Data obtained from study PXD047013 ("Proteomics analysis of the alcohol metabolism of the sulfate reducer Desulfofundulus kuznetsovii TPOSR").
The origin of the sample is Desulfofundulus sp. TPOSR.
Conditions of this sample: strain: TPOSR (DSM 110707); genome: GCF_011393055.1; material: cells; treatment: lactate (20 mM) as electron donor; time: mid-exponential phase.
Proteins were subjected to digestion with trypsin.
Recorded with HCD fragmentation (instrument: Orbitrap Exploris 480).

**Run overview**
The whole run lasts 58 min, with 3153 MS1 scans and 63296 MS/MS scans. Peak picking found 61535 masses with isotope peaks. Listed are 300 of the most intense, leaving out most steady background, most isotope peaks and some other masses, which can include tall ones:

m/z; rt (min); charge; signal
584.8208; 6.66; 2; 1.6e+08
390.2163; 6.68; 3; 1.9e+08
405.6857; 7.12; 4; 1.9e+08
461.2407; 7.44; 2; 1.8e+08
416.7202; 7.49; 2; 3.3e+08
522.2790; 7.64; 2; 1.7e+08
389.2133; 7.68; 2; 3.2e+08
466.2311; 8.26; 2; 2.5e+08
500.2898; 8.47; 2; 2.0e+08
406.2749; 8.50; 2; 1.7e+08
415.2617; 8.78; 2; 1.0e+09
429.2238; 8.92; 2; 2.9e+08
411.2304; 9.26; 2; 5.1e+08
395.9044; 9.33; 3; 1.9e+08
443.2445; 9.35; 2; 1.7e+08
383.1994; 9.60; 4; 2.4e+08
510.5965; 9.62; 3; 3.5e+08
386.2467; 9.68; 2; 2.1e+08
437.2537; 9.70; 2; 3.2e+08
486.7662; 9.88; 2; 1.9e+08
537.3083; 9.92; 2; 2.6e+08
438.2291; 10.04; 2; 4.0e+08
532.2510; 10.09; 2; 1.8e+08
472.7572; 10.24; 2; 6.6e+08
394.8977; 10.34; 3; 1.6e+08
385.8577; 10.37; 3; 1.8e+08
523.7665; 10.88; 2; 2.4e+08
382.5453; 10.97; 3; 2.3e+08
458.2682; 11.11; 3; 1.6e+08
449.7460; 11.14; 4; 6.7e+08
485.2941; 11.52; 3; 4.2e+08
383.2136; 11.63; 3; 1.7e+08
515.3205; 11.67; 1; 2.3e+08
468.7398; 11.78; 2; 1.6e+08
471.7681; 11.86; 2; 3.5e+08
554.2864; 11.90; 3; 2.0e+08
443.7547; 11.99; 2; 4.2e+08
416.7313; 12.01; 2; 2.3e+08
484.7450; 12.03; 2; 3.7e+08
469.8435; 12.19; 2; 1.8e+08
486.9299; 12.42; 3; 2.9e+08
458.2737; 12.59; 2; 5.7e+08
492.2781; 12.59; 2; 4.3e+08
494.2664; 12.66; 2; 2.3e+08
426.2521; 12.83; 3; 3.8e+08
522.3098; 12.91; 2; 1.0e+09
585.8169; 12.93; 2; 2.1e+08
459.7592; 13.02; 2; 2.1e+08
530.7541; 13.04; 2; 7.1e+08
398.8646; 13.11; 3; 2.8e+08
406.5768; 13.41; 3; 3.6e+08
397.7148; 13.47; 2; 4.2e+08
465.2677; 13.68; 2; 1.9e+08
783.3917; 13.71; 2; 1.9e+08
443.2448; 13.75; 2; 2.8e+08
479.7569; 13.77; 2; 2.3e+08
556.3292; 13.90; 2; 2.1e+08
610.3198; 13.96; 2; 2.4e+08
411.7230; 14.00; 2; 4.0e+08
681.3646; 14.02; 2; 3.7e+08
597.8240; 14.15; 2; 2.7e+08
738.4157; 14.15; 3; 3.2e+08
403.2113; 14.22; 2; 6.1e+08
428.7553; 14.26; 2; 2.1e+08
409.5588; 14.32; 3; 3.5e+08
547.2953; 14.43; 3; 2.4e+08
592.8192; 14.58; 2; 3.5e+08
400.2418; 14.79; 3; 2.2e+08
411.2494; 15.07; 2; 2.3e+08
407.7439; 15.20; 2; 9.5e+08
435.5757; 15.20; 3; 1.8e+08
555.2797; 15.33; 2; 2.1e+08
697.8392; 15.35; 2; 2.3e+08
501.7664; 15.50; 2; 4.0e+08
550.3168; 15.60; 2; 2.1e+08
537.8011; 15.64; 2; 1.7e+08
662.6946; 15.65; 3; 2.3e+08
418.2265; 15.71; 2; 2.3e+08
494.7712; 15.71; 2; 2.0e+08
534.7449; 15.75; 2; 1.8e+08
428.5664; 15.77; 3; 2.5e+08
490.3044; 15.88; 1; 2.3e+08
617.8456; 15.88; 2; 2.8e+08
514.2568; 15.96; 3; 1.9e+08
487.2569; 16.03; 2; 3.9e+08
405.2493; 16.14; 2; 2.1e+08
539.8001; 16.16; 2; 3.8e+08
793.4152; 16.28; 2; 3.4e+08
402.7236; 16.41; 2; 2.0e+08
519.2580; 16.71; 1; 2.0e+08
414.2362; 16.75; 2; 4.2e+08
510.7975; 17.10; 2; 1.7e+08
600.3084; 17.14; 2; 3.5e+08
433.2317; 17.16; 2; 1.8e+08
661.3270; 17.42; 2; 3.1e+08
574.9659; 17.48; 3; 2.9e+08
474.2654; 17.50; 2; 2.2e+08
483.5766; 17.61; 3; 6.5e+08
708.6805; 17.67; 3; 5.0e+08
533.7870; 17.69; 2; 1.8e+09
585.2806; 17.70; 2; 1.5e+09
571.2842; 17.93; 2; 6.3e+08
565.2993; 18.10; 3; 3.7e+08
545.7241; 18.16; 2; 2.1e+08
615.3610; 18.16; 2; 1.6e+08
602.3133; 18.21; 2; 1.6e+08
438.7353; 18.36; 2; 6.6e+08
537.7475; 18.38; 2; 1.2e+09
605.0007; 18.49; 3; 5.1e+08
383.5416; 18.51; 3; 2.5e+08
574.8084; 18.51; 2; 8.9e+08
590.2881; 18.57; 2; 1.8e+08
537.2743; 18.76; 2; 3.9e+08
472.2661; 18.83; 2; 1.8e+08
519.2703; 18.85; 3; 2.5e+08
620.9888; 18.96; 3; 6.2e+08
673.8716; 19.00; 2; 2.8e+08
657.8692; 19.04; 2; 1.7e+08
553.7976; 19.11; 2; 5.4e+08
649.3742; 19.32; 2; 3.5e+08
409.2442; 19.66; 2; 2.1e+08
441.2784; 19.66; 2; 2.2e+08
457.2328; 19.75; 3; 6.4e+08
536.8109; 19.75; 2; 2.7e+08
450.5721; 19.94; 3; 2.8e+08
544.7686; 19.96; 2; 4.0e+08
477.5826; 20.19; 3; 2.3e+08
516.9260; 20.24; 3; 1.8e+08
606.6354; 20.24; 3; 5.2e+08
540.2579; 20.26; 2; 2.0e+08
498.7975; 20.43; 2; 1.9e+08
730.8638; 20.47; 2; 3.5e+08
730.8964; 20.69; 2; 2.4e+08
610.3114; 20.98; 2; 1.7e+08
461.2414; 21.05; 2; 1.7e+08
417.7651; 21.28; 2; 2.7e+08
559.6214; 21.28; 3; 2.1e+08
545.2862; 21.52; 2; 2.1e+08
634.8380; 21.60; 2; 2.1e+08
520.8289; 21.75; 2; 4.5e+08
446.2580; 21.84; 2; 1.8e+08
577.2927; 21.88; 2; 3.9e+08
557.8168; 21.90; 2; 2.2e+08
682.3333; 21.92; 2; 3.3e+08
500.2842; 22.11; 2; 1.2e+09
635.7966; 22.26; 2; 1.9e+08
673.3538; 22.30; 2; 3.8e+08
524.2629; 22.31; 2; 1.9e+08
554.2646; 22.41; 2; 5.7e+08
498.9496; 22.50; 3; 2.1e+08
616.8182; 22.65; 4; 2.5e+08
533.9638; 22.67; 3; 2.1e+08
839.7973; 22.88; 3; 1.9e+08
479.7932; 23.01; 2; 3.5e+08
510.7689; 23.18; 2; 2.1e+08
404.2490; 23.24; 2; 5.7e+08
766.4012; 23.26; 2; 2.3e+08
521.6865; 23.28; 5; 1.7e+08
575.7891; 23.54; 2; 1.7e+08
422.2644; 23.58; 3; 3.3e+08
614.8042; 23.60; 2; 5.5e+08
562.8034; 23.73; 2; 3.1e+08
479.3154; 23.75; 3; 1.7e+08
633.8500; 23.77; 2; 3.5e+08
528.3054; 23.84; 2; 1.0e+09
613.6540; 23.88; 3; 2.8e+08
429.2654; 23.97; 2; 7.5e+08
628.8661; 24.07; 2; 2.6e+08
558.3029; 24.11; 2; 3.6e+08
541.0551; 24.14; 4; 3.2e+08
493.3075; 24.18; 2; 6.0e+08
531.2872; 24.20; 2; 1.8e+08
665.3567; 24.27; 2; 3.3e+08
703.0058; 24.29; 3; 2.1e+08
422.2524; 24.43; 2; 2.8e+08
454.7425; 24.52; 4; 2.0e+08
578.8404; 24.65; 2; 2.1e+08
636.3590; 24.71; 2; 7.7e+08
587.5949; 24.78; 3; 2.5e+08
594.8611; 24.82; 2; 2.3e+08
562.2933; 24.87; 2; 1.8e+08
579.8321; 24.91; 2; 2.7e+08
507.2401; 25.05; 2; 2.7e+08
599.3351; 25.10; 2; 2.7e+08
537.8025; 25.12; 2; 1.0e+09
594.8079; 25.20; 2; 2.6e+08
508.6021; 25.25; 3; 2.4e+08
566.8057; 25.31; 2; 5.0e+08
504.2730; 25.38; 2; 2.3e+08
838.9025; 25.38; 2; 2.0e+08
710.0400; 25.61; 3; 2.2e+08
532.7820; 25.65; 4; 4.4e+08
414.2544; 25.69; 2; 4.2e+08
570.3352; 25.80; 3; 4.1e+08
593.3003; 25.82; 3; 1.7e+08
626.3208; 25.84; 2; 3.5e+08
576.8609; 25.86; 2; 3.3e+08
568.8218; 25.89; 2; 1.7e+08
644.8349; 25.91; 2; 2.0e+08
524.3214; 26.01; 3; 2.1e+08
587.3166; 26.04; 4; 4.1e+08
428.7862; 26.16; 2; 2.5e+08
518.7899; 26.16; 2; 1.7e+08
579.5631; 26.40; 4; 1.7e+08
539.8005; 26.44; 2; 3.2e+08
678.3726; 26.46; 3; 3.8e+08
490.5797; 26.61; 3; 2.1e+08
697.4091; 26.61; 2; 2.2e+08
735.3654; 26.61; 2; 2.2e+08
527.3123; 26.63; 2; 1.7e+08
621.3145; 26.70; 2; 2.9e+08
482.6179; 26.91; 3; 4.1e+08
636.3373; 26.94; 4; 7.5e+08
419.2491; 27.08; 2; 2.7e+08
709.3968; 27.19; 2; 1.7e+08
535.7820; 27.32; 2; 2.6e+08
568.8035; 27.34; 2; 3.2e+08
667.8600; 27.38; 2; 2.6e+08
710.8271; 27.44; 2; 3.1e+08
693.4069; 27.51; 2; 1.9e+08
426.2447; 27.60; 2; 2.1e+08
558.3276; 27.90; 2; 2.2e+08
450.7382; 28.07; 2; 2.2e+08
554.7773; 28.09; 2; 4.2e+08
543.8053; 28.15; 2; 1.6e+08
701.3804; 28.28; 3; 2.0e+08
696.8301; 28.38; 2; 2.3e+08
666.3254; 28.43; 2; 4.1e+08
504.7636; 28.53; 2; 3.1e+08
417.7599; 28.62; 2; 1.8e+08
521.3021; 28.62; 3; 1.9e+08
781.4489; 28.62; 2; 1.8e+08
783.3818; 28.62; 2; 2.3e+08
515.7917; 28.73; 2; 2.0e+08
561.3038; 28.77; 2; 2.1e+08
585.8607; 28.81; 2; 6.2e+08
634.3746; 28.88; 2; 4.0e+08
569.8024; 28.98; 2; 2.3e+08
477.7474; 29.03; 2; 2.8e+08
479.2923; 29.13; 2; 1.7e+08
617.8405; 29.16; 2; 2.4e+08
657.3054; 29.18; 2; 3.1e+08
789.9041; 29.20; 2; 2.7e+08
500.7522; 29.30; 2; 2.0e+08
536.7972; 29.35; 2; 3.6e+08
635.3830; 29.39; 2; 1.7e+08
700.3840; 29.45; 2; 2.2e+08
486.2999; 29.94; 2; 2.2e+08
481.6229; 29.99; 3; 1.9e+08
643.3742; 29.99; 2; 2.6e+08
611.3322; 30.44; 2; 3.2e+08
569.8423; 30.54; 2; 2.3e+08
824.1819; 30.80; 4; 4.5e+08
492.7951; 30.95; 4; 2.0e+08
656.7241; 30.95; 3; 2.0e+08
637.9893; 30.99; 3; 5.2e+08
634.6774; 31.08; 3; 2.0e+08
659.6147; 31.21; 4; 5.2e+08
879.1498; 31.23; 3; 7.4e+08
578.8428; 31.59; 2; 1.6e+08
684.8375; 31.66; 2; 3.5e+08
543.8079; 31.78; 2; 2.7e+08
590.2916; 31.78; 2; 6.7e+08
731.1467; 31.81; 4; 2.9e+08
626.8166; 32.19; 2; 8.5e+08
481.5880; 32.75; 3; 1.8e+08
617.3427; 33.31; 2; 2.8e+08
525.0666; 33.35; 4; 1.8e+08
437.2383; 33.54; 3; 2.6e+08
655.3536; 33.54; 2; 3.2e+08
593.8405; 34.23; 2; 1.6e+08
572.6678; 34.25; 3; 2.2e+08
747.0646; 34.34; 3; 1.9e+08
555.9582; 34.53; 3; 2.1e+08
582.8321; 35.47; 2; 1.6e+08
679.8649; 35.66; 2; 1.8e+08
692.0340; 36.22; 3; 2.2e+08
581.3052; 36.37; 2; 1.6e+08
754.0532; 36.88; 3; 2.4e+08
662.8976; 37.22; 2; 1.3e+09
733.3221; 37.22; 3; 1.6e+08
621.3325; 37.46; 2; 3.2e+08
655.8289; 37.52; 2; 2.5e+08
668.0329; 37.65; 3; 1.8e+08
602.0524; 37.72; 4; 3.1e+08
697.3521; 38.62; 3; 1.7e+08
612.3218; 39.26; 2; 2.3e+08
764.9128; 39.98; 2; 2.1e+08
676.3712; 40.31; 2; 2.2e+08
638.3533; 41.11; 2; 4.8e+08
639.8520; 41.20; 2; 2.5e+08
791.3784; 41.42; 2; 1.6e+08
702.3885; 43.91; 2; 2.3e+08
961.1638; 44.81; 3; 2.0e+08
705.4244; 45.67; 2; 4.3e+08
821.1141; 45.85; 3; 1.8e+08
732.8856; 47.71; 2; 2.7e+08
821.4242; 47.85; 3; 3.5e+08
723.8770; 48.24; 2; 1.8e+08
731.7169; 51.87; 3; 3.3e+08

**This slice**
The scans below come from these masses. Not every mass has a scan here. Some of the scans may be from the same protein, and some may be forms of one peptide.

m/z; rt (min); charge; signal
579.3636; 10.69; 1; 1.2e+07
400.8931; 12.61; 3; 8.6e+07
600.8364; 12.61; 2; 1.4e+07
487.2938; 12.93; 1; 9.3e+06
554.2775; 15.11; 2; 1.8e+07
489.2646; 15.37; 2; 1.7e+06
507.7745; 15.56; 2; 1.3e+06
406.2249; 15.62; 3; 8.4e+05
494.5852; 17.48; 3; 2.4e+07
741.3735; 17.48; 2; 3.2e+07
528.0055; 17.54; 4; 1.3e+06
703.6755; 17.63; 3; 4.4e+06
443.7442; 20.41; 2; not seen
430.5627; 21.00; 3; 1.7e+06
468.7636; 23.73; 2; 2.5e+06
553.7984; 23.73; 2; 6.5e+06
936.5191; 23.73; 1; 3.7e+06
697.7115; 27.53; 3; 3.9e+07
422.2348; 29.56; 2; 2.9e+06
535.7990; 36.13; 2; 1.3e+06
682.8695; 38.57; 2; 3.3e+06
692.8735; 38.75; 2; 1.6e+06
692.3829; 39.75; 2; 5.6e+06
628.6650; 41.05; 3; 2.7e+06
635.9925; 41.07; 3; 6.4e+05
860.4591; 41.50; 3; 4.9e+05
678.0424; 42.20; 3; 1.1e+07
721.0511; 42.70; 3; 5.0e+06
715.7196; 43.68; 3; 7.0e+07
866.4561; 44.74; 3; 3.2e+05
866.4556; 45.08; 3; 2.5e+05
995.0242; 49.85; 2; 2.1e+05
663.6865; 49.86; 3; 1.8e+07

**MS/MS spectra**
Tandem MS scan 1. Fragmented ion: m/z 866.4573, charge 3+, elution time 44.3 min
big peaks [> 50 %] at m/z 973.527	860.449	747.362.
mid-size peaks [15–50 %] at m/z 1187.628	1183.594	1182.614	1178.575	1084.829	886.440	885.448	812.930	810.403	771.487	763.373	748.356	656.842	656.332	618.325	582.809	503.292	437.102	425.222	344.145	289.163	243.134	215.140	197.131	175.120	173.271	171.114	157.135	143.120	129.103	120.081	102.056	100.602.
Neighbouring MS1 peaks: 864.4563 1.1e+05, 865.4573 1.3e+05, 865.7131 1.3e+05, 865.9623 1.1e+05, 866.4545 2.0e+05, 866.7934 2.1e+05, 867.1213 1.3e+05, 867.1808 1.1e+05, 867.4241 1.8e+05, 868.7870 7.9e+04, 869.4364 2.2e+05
Ions assigned: 175.120 y1 +R, 503.292 y5, 618.325 y6 +D, 747.362 y7 +E, 860.449 y8 +L, 973.527 y9 +L, 1187.628 y11 +DV, 243.134 b2 +EI, 885.448 b8, 1182.614 b11 +PTV, 656.332 b12 2+ +E, 763.373 b14 2+ +VD, 1183.594 b22 2+, 582.809 b11-H2O 2+, 102.056 a1, 215.140 a2, 143.120 internal-LG-CO, 171.114 internal-LG, 344.145 internal-EVD
Possible identities:
1. EILDSRGNPTVEVDVLLEDGTLGR, probability 99%
Protein: Enolase (eno, A0A1M6C4K1, Desulfofundulus thermosubterraneus)

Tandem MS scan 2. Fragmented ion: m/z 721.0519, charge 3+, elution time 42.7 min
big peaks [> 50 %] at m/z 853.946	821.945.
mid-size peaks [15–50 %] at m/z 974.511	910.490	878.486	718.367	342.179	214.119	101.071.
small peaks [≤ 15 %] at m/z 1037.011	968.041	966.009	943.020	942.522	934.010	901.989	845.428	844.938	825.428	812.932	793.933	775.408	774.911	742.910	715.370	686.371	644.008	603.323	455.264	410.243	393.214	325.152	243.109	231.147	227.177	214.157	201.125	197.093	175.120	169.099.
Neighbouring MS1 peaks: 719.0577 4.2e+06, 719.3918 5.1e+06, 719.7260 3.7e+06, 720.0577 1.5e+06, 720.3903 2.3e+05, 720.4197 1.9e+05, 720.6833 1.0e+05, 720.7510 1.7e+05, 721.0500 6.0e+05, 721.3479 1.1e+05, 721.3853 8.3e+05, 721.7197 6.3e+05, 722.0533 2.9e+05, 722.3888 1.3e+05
Ions assigned: no assignments
Possible identities: unidentified

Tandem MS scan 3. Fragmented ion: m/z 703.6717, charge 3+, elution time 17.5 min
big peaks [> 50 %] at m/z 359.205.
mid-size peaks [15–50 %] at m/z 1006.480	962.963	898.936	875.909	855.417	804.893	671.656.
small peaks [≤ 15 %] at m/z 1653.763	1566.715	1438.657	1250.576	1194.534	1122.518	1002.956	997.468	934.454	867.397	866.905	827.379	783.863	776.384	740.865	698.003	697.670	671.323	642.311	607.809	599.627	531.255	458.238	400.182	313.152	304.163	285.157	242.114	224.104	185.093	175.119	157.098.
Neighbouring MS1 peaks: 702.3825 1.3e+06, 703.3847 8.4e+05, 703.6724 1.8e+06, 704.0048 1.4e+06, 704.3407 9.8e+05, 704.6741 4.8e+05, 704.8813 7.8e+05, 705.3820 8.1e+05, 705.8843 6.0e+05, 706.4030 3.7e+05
Ions assigned: 175.119 y1 +R, 359.205 y3 +PS, 531.255 y5 +GD, 458.238 y8 2+ +LRD, 607.809 y11 2+ +AVE, 740.865 y13 2+ +HE, 776.384 y14 2+ +A, 804.893 y15 2+ +G, 855.417 y16 2+ +T, 898.936 y17 2+ +S, 934.454 y18 2+ +A, 962.963 y19 2+ +G, 642.311 y19 3+, 1006.480 y20 2+ +S, 671.323 y20 3+, 185.093 b2 +PS, 242.114 b3 +G, 313.152 b4 +A, 400.182 b5 +S, 1194.534 b13, 875.909 b18 2+, 997.468 y20-H2O 2+, 224.104 b3-H2O, 866.905 b18-H2O 2+, 867.397 b18-NH3 2+, 157.098 a2, 285.157 a4, 697.670 precursor-H2O 3+, 698.003 precursor-NH3 3+, 671.656 y20 3+ iso1
Possible identities:
1. PSGASTGAHEAVELRDGDPSR, probability 99%
Protein: Enolase (eno, A0A1M6C4K1, Desulfofundulus thermosubterraneus)

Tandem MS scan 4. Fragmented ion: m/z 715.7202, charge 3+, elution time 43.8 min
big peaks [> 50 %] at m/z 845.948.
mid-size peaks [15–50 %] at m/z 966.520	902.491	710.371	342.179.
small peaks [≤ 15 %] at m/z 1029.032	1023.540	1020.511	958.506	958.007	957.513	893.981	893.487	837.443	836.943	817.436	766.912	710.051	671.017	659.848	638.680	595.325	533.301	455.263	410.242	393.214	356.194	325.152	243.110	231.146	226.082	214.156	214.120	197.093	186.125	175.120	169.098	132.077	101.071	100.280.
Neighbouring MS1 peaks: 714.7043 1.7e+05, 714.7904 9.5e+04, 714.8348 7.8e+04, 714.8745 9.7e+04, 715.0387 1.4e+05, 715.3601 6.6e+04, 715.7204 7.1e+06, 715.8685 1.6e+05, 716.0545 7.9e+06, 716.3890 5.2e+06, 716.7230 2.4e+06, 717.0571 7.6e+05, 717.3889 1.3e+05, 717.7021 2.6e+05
Ions assigned: no assignments
Possible identities: not identified

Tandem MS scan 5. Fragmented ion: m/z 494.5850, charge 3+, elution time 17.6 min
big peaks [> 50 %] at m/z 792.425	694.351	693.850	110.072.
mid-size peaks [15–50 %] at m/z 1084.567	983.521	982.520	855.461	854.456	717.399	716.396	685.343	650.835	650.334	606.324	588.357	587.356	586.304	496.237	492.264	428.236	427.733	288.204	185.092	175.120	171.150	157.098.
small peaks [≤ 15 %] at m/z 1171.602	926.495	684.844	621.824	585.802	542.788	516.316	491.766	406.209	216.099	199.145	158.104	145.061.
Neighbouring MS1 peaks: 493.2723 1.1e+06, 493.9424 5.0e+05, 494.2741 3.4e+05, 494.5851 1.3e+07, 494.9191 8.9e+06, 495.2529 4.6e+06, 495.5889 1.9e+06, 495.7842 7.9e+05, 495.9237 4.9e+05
Ions assigned: 175.120 y1 +R, 288.204 y2 +L, 516.316 y4 +VE, 587.356 y5 +A, 716.396 y6 +E, 185.092 b2 +PS, 157.098 a2, 216.099 internal-SGA, 110.072 Imm-H
Possible identities:
1. PSGASTGAHEAVELR, probability 90%
Protein: Enolase (eno, A0A1M6C4K1, Desulfofundulus thermosubterraneus)

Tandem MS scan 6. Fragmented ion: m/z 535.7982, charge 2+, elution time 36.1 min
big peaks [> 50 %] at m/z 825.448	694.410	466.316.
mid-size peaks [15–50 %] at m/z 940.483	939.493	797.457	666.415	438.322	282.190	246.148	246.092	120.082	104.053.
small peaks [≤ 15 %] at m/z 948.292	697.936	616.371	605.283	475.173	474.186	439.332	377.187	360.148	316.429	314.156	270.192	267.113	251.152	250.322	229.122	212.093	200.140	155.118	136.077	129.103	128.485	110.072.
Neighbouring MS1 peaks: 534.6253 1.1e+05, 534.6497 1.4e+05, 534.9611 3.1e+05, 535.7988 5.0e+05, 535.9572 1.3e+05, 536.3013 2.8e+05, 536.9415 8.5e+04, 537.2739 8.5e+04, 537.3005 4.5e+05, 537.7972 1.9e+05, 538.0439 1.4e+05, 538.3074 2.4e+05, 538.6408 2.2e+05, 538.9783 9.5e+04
Ions assigned: 246.148 y2 +NI, 377.187 y3 +M, 605.283 y5 +PM, 270.192 b2 +RL, 466.316 b4 +PV, 282.190 b5 2+ +P, 694.410 b6 +M, 825.448 b7 +M, 939.493 b8 +N, 229.122 y2-NH3, 438.322 a4, 666.415 a6, 797.457 a7, 246.092 internal-MN, 474.186 internal-PMMN, 104.053 Imm-M
Possible identities:
1. RLPVPMMNI, probability 99%
Protein: Enolase (eno, A0A1M6C4K1, Desulfofundulus thermosubterraneus)

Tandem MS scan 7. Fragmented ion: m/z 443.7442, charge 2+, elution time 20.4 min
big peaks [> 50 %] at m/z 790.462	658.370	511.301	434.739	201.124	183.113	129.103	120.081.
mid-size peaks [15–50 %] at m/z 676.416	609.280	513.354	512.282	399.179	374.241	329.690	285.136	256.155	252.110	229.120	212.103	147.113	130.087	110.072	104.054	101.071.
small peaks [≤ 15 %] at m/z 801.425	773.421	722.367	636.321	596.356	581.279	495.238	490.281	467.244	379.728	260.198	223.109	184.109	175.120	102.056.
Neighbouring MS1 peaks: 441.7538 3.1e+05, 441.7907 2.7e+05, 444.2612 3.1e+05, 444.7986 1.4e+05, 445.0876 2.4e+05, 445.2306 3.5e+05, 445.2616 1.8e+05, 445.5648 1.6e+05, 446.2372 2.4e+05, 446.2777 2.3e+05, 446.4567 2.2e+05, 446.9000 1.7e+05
Ions assigned: 147.113 y1 +K, 260.198 y2 +L, 374.241 y3 +N, 511.301 y4 +H, 256.155 y4 2+, 658.370 y5 +F, 329.690 y5 2+, 229.120 b2 +EV, 129.103 y1-H2O, 130.087 y1-NH3, 495.238 b4-H2O, 609.280 b5-H2O, 722.367 b6-H2O, 102.056 a1, 201.124 a2, 434.739 precursor-H2O 2+, 252.110 internal-HN, 285.136 internal-FH, 399.179 internal-FHN, 110.072 Imm-H, 120.081 Imm-F
Possible identities:
1. EVFHNLK, probability 99%
Protein: Enolase (eno, A0A1M6C4K1, Desulfofundulus thermosubterraneus)

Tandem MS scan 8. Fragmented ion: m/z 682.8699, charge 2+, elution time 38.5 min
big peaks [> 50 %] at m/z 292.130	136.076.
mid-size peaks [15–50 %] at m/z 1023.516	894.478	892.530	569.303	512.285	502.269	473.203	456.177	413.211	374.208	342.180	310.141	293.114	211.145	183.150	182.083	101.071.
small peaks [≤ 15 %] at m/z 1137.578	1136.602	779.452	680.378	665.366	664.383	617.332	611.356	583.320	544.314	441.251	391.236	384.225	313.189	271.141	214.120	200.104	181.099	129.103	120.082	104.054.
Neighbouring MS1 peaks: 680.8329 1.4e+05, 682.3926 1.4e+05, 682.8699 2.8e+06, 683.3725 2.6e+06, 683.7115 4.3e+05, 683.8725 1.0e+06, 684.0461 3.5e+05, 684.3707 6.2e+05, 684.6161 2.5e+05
Ions assigned: 182.083 y1 +Y, 310.141 y2 +Q, 473.203 y3 +Y, 214.120 b3 +AAA, 342.180 b4 +Q, 413.211 b5 +A, 512.285 b6 +V, 569.303 b7 +G, 779.452 b9 +LP, 892.530 b10 +L, 292.130 y2-H2O, 293.114 y2-NH3, 456.177 y3-NH3, 664.383 b8-H2O, 665.366 b8-NH3, 183.150 internal-LP-CO, 200.104 internal-AQ, 211.145 internal-LP, 271.141 internal-AAQ, 374.208 internal-PLY, 502.269 internal-PLYQ, 101.071 Imm-Q, 136.076 Imm-Y
Possible identities:
1. AAAQAVGLPLYQY, probability 99%
Protein: Enolase (eno, A0A1M6C4K1, Desulfofundulus thermosubterraneus)

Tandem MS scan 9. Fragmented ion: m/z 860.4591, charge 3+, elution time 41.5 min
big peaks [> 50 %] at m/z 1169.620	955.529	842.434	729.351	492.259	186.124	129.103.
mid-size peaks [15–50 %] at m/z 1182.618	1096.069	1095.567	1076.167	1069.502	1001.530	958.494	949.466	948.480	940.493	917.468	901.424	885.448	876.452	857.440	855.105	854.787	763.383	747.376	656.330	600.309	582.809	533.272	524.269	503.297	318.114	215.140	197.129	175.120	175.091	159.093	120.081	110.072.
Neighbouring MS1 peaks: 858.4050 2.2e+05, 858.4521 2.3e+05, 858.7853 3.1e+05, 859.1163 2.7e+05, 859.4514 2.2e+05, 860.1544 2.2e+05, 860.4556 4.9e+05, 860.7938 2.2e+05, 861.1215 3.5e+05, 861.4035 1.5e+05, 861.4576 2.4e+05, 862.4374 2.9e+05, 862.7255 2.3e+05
Ions assigned: 175.120 y1 +R, 503.297 y5, 600.309 y6 +D(-h2o), 729.351 y7 +E, 842.434 y8 +L, 955.529 y9 +L, 1169.620 y11 +DV, 885.448 b8, 1182.618 b11 +PTV, 656.330 b12 2+ +E, 763.383 b14 2+ +VD, 533.272 b10-H2O 2+, 582.809 b11-H2O 2+, 215.140 a2, 854.787 precursor-NH3 3+
Possible identities:
1. EILDSRGNPTVEVDVLLED(-h2o)GTLGR, probability 40%
2. another sequence or form, probability 60%
Protein: Enolase (eno, A0A1M6C4K1, Desulfofundulus thermosubterraneus), if the peptide is right

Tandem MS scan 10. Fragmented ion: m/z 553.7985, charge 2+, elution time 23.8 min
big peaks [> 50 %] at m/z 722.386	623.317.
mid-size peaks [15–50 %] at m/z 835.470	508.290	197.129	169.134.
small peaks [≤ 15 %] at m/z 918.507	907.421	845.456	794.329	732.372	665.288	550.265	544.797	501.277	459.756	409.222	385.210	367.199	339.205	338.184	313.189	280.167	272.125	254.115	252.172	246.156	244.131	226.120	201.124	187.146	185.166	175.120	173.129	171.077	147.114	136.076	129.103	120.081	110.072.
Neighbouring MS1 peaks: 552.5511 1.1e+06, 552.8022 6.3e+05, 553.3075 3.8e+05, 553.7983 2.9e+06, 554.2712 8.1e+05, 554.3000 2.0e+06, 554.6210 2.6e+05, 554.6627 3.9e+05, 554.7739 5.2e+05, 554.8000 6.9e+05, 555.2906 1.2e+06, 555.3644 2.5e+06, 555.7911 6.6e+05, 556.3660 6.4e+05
Ions assigned: 175.120 y1 +R, 246.156 y2 +A, 409.222 y3 +Y, 508.290 y4 +V, 623.317 y5 +D, 722.386 y6 +V, 835.470 y7 +I, 918.507 y8 +T(-h2o), 459.756 y8 2+, 272.125 b3 +STT(-h2o), 385.210 b4 +I, 501.277 y9-H2O 2+, 171.077 b2-H2O, 254.115 b3-H2O, 367.199 b4-H2O, 244.131 a3, 544.797 precursor-H2O 2+, 169.134 internal-T(-h2o)I-CO, 197.129 internal-T(-h2o)I, 136.076 Imm-Y
Possible identities:
1. STT(-h2o)IVDVYAR, probability 65%
2. ST(-h2o)TIVDVYAR, probability 10%
3. S(-h2o)TTIVDVYAR, probability 10%
The site of the modification is ambiguous.
Protein: Enolase (eno, A0A1M6C4K1, Desulfofundulus thermosubterraneus)

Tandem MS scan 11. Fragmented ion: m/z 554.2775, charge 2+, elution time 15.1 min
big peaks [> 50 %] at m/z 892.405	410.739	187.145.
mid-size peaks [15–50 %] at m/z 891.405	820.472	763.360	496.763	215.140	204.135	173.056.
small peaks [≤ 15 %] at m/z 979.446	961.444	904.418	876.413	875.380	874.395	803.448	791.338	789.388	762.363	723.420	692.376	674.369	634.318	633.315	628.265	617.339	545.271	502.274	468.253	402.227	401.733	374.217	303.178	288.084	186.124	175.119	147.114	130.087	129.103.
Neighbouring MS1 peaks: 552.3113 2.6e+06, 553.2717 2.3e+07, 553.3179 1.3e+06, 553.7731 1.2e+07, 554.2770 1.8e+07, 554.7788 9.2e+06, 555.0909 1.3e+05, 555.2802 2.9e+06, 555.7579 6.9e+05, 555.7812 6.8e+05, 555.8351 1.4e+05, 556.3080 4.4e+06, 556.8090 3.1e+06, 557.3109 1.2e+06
Ions assigned: 147.114 y1 +K, 204.135 y2 +G, 723.420 y6, 820.472 y7 +P, 410.739 y7 2+, 468.253 y8 2+ +D, 496.763 y9 2+ +G, 173.056 b2 +DG, 288.084 b3 +D, 628.265 b6 +PSR, 791.338 b7 +Y, 904.418 b8 +L, 961.444 b9 +G, 129.103 y1-H2O, 130.087 y1-NH3, 186.124 y2-H2O, 803.448 y7-NH3, 401.733 y7-H2O 2+, 402.227 y7-NH3 2+, 545.271 precursor-H2O 2+, 674.369 internal-PSRYLG
Possible identities:
1. DGDPSRYLGK, probability 99%
Protein: Enolase (eno, A0A1M6C4K1, Desulfofundulus thermosubterraneus)
Looks chimeric with: TLEEMQAGAR (2+, m/z 553.27): 175.119 y1, 215.140 b2, 303.178 y3, 374.217 y4, 502.274 y5, 633.315 y6, 762.363 y7, 891.405 y8

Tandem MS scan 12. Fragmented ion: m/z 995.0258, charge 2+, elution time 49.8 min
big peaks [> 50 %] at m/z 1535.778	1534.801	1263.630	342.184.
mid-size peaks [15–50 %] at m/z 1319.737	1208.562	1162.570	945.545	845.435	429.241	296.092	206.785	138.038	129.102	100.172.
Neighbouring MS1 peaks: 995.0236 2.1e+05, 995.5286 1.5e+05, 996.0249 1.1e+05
Ions assigned: 1162.570 y10, 1263.630 y11 +T, 1534.801 y14 +GTL, 342.184 b3 +VNQ
Possible identities:
1. VNQIGTLTETLEAID(me)MAR, probability 20%
2. VNQIGTLTETLE(me)AIDMAR, probability 10%
3. VNQIGTLTE(me)TLEAIDMAR, probability 10%
4. another sequence or form, probability 60%
The site of the modification is ambiguous.
Protein: Enolase (eno, A0A1M6C4K1, Desulfofundulus thermosubterraneus), if the peptide is right

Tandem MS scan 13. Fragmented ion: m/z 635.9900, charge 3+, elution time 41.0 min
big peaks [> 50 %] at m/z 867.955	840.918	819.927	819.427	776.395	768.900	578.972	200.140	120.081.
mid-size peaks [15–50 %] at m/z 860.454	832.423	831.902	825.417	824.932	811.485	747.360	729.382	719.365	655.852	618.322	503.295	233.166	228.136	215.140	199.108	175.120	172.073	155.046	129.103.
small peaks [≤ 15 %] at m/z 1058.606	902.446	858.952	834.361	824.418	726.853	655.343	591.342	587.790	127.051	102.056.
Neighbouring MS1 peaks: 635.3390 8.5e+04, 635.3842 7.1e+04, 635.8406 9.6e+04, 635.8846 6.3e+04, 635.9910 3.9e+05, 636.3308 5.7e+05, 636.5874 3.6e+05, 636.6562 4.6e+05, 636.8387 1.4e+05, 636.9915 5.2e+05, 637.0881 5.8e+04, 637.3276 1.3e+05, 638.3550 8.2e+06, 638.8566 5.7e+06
Relative to scan 1, this peptide measures about 691.40 Da lighter. The peaks in common include that scan's y1, y5, y6, y7 and y8.
Ions assigned: 175.120 y1 +R, 503.295 y5, 618.322 y6 +D, 747.360 y7 +E, 860.454 y8 +L, 719.365 y13 2+, 768.900 y14 2+ +V, 819.427 y15 2+ +T, 867.955 y16 2+ +P, 578.972 y16 3+, 172.073 b2 +GN, 834.361 b8, 858.952 y16-H2O 2+, 155.046 b2-NH3, 102.056 Imm-E, 819.927 y15 2+ iso1
Possible identities:
1. GNPTVEVDVLLEDGTLGR + a sodium ion in place of a proton (+21.982 Da) (site open), probability 90%
Protein: Enolase (eno, A0A1M6C4K1, Desulfofundulus thermosubterraneus)

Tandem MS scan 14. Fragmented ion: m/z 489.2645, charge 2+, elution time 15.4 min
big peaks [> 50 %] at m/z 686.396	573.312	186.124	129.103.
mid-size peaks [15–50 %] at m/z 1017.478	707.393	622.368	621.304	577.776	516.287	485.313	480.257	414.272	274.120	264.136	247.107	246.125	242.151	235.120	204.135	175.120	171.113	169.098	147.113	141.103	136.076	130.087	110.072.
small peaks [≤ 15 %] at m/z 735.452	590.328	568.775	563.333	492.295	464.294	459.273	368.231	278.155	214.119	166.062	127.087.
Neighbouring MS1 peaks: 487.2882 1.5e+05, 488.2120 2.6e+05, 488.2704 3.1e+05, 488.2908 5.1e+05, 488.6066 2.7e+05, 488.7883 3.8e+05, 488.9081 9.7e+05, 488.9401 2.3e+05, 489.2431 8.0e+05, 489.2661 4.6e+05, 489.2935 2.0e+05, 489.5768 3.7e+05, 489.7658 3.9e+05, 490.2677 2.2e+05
Ions assigned: 175.120 y1 +R, 459.273 y4 +VNA, 516.287 y5 +G, 573.312 y6 +G, 686.396 y7 +L, 274.120 b2-H2O, 264.136 a2, 480.257 precursor-H2O 2+, 214.119 internal-GGV, 136.076 Imm-Y
Possible identities:
1. QYLGGVNAR, probability 99%
Protein: Enolase (eno, A0A1M6C4K1, Desulfofundulus thermosubterraneus)

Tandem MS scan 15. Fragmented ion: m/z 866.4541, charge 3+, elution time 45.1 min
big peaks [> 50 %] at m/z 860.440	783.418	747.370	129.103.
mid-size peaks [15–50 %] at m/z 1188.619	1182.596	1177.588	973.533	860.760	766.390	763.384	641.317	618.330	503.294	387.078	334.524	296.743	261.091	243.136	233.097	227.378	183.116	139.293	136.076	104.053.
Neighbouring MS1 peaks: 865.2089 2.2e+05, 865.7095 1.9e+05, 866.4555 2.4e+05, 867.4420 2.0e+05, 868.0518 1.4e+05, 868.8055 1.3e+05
Same precursor as scan 1. Shared peaks include scan 1's b2, b11, b14 2+, y5, y6, y7, y8 and y9.
Ions assigned: 503.294 y5, 618.330 y6 +D, 747.370 y7 +E, 860.440 y8 +L, 973.533 y9 +L, 243.136 b2 +EI, 1182.596 b11, 763.384 b14 2+ +EVD, 860.760 precursor-NH3 3+, 641.317 internal-PTVEVD
Possible identities:
1. EILDSRGNPTVEVDVLLEDGTLGR, probability 90%
Protein: Enolase (eno, A0A1M6C4K1, Desulfofundulus thermosubterraneus)

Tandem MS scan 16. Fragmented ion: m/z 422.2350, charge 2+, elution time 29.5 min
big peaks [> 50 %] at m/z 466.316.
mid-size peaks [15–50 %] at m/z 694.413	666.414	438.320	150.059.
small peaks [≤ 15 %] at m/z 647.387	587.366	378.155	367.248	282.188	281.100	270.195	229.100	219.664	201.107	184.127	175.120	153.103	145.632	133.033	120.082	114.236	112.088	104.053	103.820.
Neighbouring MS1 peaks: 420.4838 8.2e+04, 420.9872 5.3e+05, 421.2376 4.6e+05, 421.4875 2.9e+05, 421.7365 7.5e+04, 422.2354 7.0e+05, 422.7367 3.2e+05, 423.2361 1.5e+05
Relative to scan 6, the neutral mass is about 227.13 Da lighter. Recurring here: scan 6's b2, b4, b5 2+ and b6. Shifted by that mass: scan 6's y3 to 150.059 (y1 here), y5 to 378.155 (y3 here).
Ions assigned: 150.059 y1 +M, 281.100 y2 +M, 378.155 y3 +P, 270.195 b2 +RL, 367.248 b3 +P, 466.316 b4 +V, 282.188 b5 2+ +P, 694.413 b6 +M, 438.320 a4, 666.414 a6, 201.107 internal-PM-CO, 229.100 internal-PM, 104.053 Imm-M, 112.088 Imm-R-NH3
Possible identities:
1. RLPVPMM, probability 98%
Protein: Enolase (eno, A0A1M6C4K1, Desulfofundulus thermosubterraneus)

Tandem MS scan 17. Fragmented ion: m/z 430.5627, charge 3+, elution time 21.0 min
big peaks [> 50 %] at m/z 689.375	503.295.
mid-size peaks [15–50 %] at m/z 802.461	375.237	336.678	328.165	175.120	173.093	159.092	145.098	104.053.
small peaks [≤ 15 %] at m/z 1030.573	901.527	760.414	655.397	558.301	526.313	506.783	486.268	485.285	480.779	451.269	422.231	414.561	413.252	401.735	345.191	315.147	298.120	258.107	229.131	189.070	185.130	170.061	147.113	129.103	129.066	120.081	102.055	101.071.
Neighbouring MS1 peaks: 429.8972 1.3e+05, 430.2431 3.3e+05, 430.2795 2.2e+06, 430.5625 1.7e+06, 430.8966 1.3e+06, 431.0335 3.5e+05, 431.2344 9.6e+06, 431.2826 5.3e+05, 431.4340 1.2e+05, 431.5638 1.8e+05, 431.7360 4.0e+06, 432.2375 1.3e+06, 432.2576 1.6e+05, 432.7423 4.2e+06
Ions assigned: 147.113 y1 +K, 655.397 y5, 802.461 y6 +F, 401.735 y6 2+, 901.527 y7 +V, 451.269 y7 2+, 1030.573 y8 +E, 189.070 b2 +MG, 129.103 y1-H2O, 506.783 y8-H2O 2+, 102.055 Imm-E, 104.053 Imm-M, 120.081 Imm-F
Possible identities:
1. MGAEVFH(ox)NLKK, probability 65%
2. another sequence or form, probability 35%
Protein: Enolase (eno, A0A1M6C4K1, Desulfofundulus thermosubterraneus), if the peptide is right

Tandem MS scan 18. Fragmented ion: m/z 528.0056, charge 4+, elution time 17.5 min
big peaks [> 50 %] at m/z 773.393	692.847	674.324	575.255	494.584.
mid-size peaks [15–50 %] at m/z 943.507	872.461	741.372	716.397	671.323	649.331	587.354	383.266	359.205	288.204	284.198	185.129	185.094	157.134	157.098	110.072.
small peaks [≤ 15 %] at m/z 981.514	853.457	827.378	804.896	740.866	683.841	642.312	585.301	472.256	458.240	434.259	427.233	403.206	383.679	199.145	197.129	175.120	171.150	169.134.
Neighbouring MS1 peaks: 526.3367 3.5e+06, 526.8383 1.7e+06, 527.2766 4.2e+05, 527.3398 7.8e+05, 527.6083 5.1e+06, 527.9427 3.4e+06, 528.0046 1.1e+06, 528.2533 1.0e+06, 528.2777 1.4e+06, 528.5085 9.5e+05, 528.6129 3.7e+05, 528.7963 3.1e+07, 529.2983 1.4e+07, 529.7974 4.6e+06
Same neutral mass as scan 3, at another charge and at about the same time. The peaks in common include that scan's b2, y1, y3, y8 2+, y13 2+, y15 2+, y19 3+ and y20 3+.
Ions assigned: 175.120 y1 +R, 359.205 y3 +PS, 458.240 y8 2+, 740.866 y13 2+, 804.896 y15 2+ +GA, 642.312 y19 3+, 671.323 y20 3+ +S, 185.094 b2 +PS, 383.679 b9 2+, 157.098 a2, 110.072 Imm-H
Possible identities:
1. PSGASTGAHEAVELRDGDPSR, probability 90%
Protein: Enolase (eno, A0A1M6C4K1, Desulfofundulus thermosubterraneus)

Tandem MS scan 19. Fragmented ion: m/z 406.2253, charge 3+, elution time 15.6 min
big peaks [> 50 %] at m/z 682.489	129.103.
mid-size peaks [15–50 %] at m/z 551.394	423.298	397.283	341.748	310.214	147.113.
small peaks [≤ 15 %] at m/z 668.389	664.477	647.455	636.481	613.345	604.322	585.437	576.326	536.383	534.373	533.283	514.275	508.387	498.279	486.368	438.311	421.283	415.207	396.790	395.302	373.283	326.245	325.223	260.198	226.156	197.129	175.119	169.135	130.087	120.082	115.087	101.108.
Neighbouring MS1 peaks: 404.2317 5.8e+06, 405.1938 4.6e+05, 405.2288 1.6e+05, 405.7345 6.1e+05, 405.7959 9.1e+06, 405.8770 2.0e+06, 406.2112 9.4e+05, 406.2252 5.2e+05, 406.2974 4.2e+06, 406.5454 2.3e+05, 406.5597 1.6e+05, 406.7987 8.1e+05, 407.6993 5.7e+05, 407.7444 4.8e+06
Ions assigned: 175.119 y1 +R, 415.207 y3 +SH(ox), 514.275 y4 +V, 613.345 y5 +V, 533.283 b5, 604.322 b6 +A, 576.326 a6, 120.082 Imm-F
Possible identities:
1. RAGFTAVVSH(ox)R, probability 40%
2. another sequence or form, probability 60%
Protein: Enolase (eno, A0A1M6C4K1, Desulfofundulus thermosubterraneus), if the peptide is right

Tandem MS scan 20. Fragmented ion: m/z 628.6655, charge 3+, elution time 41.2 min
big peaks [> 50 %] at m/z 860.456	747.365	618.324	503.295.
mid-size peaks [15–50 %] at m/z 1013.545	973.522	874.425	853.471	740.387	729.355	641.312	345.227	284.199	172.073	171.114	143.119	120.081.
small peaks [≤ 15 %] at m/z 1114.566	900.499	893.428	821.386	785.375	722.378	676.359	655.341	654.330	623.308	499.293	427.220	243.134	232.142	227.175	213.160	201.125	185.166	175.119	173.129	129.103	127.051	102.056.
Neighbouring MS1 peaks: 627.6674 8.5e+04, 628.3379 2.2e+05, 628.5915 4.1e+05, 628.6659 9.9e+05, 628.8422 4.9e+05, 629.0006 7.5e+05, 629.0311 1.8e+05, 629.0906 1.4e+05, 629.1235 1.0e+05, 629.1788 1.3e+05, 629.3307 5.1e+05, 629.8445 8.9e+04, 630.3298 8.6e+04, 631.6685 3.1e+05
Against scan 13, the neutral mass is about 21.97 Da lighter. Shared peaks include that scan's b2, y1, y5, y6, y7 and y8.
Ions assigned: 175.119 y1 +R, 232.142 y2 +G, 345.227 y3 +L, 503.295 y5 +GT, 618.324 y6 +D, 747.365 y7 +E, 860.456 y8 +L, 973.522 y9 +L, 172.073 b2 +GN, 729.355 y7-H2O, 893.428 b9-H2O, 143.119 internal-LG-CO, 171.114 internal-LG, 173.129 internal-TV-CO, 185.166 internal-VL-CO, 201.125 internal-TV, 213.160 internal-VL, 227.175 internal-LL, 243.134 internal-LE, 427.220 internal-PTVE, 102.056 Imm-E
Possible identities:
1. GNPTVEVDVLLEDGTLGR, probability 99%
Protein: Enolase (eno, A0A1M6C4K1, Desulfofundulus thermosubterraneus)

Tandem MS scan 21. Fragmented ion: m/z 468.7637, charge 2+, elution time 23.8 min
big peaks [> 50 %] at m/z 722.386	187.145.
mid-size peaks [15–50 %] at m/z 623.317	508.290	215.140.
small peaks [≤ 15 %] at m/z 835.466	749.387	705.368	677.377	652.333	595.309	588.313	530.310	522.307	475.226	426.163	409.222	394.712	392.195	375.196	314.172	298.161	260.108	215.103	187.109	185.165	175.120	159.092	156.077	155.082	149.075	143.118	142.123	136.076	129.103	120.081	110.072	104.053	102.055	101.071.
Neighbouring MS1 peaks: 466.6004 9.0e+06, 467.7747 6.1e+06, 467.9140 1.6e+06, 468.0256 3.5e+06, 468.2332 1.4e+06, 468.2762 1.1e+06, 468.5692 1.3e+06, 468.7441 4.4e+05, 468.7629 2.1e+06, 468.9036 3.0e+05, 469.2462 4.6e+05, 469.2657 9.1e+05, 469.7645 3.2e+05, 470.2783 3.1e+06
Ions assigned: 175.120 y1 +R, 409.222 y3 +YA, 508.290 y4 +V, 623.317 y5 +D, 722.386 y6 +V, 835.466 y7 +I, 215.140 b2 +TI, 392.195 y3-NH3, 187.145 a2, 187.109 internal-VD-CO, 215.103 internal-VD, 314.172 internal-VDV, 136.076 Imm-Y
Possible identities:
1. TIVDVYAR, probability 99%
Protein: Enolase (eno, A0A1M6C4K1, Desulfofundulus thermosubterraneus)

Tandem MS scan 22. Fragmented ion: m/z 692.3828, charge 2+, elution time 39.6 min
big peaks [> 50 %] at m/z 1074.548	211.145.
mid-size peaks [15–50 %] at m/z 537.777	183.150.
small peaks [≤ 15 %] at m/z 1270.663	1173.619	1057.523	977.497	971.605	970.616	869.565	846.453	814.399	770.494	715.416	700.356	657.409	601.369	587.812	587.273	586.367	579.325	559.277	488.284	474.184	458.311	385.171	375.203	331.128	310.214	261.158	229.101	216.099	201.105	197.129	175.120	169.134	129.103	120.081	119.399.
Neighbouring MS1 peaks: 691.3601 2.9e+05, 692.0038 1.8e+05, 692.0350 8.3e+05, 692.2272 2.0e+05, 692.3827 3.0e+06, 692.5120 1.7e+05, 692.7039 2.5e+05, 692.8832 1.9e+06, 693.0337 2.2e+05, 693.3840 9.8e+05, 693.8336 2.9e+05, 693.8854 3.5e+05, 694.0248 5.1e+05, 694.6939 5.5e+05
Ions assigned: 261.158 y3 +GGK, 375.203 y4 +N, 488.284 y5 +L, 601.369 y6 +I, 715.416 y7 +N, 846.453 y8 +M, 977.497 y9 +M, 1074.548 y10 +P, 537.777 y10 2+, 1173.619 y11 +V, 1270.663 y12 +P, 211.145 b2 +LP, 310.214 b3 +V, 129.103 y1-H2O, 1057.523 y10-NH3, 183.150 a2, 169.134 internal-PV-CO, 197.129 internal-PV, 201.105 internal-PM-CO, 229.101 internal-PM, 474.184 internal-PMMN, 587.273 internal-PMMNI, 700.356 internal-PMMNIL
Possible identities:
1. LPVPMMNILNGGK, probability 99%
Protein: Enolase (eno, A0A1M6C4K1, Desulfofundulus thermosubterraneus)
Looks chimeric with: TNDVAGDGTTTATVLAQAIVR (3+, m/z 692.03): 175.120 y1, 216.099 b2, 331.128 b3, 458.311 y4, 586.367 y5, 657.409 y6, 770.494 y7, 869.565 y8

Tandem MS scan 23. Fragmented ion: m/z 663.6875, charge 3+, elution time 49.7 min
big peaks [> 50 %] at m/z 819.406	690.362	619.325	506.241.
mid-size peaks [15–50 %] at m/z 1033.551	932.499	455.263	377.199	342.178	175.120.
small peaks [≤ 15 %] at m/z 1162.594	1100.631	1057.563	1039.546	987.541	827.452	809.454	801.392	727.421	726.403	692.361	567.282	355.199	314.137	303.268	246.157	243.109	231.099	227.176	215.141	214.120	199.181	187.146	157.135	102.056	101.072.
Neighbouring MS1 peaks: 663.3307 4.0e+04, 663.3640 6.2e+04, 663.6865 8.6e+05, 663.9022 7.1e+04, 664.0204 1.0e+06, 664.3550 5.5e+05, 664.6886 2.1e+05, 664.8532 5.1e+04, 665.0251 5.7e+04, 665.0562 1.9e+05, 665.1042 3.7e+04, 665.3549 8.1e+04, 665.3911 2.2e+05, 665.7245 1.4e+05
Ions assigned: no assignments
Possible identities: unidentified

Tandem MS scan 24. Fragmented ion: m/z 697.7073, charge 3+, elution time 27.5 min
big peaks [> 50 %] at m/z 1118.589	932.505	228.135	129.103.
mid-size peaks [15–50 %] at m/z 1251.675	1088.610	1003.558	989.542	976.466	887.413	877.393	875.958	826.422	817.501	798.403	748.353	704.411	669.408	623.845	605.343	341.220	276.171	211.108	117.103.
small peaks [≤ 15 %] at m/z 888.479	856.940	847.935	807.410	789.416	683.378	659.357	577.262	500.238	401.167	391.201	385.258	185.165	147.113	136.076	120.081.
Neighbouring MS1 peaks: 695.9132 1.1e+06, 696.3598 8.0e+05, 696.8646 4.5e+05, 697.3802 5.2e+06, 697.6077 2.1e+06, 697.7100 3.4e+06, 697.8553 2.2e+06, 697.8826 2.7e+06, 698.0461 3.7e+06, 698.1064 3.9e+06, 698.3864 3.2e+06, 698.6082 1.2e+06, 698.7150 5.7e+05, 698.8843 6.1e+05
Ions assigned: 147.113 y1 +K, 989.542 y8, 1088.610 y9 +V, 1251.675 y10 +Y, 826.422 y14 2+, 875.958 y15 2+ +V, 932.505 y16 2+ +I, 228.135 b2 +VQ, 341.220 b3 +I, 129.103 y1-H2O, 211.108 b2-NH3, 401.167 internal-GDDL, 136.076 Imm-Y
Possible identities:
1. VQIVGDDLYVTNTERLQK, probability 90%
Protein: Enolase (eno, A0A1M6C4K1, Desulfofundulus thermosubterraneus)
Looks chimeric with: GKAGDITEDPATKDLTVVVEDQETQK (4+, m/z 697.61): 748.353 y6, 877.393 y7, 887.413 b9, 976.466 y8

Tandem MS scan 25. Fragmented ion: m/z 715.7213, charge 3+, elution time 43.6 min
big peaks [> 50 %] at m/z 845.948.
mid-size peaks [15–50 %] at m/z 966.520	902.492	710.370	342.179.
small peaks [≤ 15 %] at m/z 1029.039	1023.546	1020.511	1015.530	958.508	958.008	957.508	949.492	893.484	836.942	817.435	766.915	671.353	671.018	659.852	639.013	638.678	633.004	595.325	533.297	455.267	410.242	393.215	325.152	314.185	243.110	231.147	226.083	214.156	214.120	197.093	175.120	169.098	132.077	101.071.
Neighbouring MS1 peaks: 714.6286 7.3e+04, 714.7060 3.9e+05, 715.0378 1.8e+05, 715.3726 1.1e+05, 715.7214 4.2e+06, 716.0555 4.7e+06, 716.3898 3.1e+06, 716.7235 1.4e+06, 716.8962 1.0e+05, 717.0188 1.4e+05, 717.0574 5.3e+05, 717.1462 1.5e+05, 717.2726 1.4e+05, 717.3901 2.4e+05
Ions assigned: no assignments
Possible identities: no peptide assigned

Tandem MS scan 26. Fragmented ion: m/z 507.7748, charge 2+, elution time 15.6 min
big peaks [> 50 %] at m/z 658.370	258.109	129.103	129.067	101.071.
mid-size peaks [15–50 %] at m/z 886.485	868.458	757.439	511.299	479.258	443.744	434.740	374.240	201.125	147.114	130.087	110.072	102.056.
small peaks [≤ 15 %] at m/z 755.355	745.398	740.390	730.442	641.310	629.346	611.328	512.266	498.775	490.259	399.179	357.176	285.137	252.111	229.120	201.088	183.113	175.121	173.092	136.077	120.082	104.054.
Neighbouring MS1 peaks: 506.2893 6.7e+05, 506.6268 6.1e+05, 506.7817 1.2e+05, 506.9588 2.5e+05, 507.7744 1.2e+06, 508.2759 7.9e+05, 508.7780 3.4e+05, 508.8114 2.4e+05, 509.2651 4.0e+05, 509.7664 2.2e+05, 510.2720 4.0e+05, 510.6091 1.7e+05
Against scan 7, this peptide measures about 128.06 Da heavier. Shared peaks include scan 7's y1, y3, y4 and y5. Moved by the same mass: that scan's b2 to 357.176 (b4 here).
Ions assigned: 147.114 y1 +K, 374.240 y3 +NL, 511.299 y4 +H, 658.370 y5 +F, 757.439 y6 +V, 886.485 y7 +E, 443.744 y7 2+, 479.258 y8 2+ +A, 129.067 b2 +GA, 258.109 b3 +E, 357.176 b4 +V, 641.310 b6 +FH, 755.355 b7 +N, 129.103 y1-H2O, 130.087 y1-NH3, 868.458 y7-H2O, 434.740 y7-H2O 2+, 101.071 a2, 498.775 precursor-H2O 2+, 173.092 internal-AE-CO, 201.088 internal-AE, 201.125 internal-EV-CO, 229.120 internal-EV, 252.111 internal-HN, 285.137 internal-FH, 399.179 internal-FHN, 512.266 internal-FHNL, 102.056 Imm-E, 110.072 Imm-H, 120.082 Imm-F
Possible identities:
1. GAEVFHNLK, probability 99%
Protein: Enolase (eno, A0A1M6C4K1, Desulfofundulus thermosubterraneus)

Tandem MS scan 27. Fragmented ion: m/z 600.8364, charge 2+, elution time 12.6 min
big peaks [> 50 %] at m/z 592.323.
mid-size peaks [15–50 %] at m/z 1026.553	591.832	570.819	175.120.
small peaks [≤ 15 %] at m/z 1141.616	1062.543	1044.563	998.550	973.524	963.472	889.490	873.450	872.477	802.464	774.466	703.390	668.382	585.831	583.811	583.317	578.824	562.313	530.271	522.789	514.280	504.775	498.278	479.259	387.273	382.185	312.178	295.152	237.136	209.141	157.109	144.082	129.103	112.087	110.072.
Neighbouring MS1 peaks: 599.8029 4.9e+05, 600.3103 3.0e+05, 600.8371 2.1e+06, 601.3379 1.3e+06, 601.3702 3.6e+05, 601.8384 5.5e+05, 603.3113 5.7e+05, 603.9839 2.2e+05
Ions assigned: 175.120 y1 +R, 312.178 y2 +H, 498.278 y4 +VS, 668.382 y6 +AV, 973.524 y9 +GFT, 1044.563 y10 +A, 522.789 y10 2+, 703.390 b7, 802.464 b8 +V, 889.490 b9 +S, 1026.553 b10 +H, 157.109 y1-H2O, 295.152 y2-NH3, 382.185 y3-NH3, 504.775 b10-H2O 2+, 774.466 a8, 998.550 a10, 591.832 precursor-H2O 2+, 592.323 precursor-NH3 2+, 110.072 Imm-H, 112.087 Imm-R-NH3
Possible identities:
1. RAGFTAVVSHR, probability 99%
Protein: Enolase (eno, A0A1M6C4K1, Desulfofundulus thermosubterraneus)

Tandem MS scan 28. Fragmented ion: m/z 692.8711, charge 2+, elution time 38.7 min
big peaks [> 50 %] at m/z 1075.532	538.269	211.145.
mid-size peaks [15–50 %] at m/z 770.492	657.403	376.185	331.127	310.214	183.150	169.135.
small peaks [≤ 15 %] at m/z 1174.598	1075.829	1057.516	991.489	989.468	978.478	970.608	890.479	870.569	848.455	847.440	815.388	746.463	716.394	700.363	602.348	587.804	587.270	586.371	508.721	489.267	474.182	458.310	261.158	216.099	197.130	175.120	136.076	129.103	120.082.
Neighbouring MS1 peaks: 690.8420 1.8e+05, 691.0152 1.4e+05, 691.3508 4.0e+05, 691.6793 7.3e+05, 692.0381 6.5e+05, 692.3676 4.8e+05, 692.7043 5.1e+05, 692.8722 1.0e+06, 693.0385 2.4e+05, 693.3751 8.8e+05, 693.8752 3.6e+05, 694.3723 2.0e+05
Against scan 22, the neutral mass is about 0.98 Da heavier. Recurring here: that scan's b2, b3 and y3. Shifted by that mass: scan 22's y4 to 376.185, y5 to 489.267, y6 to 602.348, y7 to 716.394, y8 to 847.440.
Ions assigned: 261.158 y3 +GGK, 376.185 y4 +N(deam), 489.267 y5 +L, 602.348 y6 +I, 716.394 y7 +N, 847.440 y8 +M, 978.478 y9 +M, 1075.532 y10 +P, 538.269 y10 2+, 1174.598 y11 +V, 587.804 y11 2+, 211.145 b2 +LP, 310.214 b3 +V, 129.103 y1-H2O, 183.150 a2, 169.135 internal-PV-CO, 197.130 internal-PV, 474.182 internal-PMMN, 587.270 internal-PMMNI
Possible identities:
1. LPVPMMNILN(deam)GGK, probability 99%
Protein: Enolase (eno, A0A1M6C4K1, Desulfofundulus thermosubterraneus)

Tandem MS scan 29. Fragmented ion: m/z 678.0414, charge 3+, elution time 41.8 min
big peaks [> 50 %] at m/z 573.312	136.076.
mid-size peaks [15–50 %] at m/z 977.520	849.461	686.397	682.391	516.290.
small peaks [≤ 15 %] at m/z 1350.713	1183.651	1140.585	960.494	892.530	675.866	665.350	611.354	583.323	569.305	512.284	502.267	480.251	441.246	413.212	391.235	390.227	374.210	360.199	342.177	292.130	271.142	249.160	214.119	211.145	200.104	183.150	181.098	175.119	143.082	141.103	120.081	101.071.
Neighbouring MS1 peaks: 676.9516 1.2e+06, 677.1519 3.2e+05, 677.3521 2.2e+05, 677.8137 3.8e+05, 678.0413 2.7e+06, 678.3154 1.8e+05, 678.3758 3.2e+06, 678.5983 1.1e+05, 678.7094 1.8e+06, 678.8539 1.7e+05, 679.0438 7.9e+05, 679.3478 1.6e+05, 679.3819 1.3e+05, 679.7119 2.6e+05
Relative to scan 8, the neutral mass is about 667.38 Da heavier. Shared peaks include that scan's b3, b4, b5, b6, b7 and b10. Shifted by that mass: scan 8's y1 to 849.461 (y8 here), y2 to 977.520 (y9 here), y3 to 1140.585 (y10 here).
Ions assigned: 175.119 y1 +R, 360.199 y3 +NA, 516.290 y5 +GV, 573.312 y6 +G, 686.397 y7 +L, 849.461 y8 +Y, 977.520 y9 +Q, 1140.585 y10 +Y, 1350.713 y12 +PL, 675.866 y12 2+, 143.082 b2 +AA, 214.119 b3 +A, 342.177 b4 +Q, 413.212 b5 +A, 512.284 b6 +V, 569.305 b7 +G, 682.391 b8 +L, 892.530 b10 +PL, 1183.651 b12 +YQ, 960.494 y9-NH3, 183.150 internal-LP-CO, 200.104 internal-AQ, 211.145 internal-LP, 271.142 internal-AAQ, 292.130 internal-YQ, 374.210 internal-PLY, 502.267 internal-PLYQ, 101.071 Imm-Q, 136.076 Imm-Y
Possible identities:
1. AAAQAVGLPLYQYLGGVNAR, probability 99%
Protein: Enolase (eno, A0A1M6C4K1, Desulfofundulus thermosubterraneus)

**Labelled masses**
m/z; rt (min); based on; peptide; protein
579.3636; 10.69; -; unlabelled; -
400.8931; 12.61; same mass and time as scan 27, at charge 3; RAGFTAVVSHR; eno
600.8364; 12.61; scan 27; RAGFTAVVSHR; eno
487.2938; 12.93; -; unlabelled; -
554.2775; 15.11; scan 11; DGDPSRYLGK; eno
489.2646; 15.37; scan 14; QYLGGVNAR; eno
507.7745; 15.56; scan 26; GAEVFHNLK; eno
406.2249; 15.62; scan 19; RAGFTAVVSH(ox)R (only a guess); eno, if the peptide is right
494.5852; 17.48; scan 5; PSGASTGAHEAVELR; eno
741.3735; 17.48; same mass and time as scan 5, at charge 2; PSGASTGAHEAVELR; eno
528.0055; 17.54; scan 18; PSGASTGAHEAVELRDGDPSR; eno
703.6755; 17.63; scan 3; PSGASTGAHEAVELRDGDPSR; eno
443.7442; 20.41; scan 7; EVFHNLK; eno
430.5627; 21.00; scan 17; MGAEVFH(ox)NLKK (uncertain); eno, if the peptide is right
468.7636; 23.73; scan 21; TIVDVYAR; eno
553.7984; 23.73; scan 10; STT(-h2o)IVDVYAR (site uncertain); eno
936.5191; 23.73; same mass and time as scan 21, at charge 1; TIVDVYAR; eno
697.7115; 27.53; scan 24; VQIVGDDLYVTNTERLQK; eno
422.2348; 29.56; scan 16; RLPVPMM; eno
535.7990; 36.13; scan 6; RLPVPMMNI; eno
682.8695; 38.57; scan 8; AAAQAVGLPLYQY; eno
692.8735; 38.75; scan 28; LPVPMMNILN(deam)GGK; eno
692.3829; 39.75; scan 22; LPVPMMNILNGGK; eno
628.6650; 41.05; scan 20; GNPTVEVDVLLEDGTLGR; eno
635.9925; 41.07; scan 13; GNPTVEVDVLLEDGTLGR with a sodium ion in place of a proton (+21.982 Da); the site is not settled; eno
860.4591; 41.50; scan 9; EILDSRGNPTVEVDVLLED(-h2o)GTLGR (only a guess); eno, if the peptide is right
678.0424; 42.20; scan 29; AAAQAVGLPLYQYLGGVNAR; eno
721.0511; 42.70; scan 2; unlabelled; -
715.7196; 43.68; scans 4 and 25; unlabelled; -
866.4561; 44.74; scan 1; EILDSRGNPTVEVDVLLEDGTLGR; eno
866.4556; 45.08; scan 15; EILDSRGNPTVEVDVLLEDGTLGR; eno
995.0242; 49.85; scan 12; VNQIGTLTETLEAID(me)MAR (only a guess); eno, if the peptide is right
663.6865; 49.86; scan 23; unlabelled; -

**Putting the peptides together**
- Scans 1, 3, 5, 6, 7, 8, 10, 11, 13, 14, 15, 16, 18, 20, 21, 22, 24, 26, 27, 28 and 29: 17 peptides of Enolase (eno, A0A1M6C4K1, Desulfofundulus thermosubterraneus). These scans cover residues 2-35, 39-63, 122-155, 183-191, 306-323 and 355-365 of its 433 residues. Scans 9, 12, 17 and 19 may belong here too.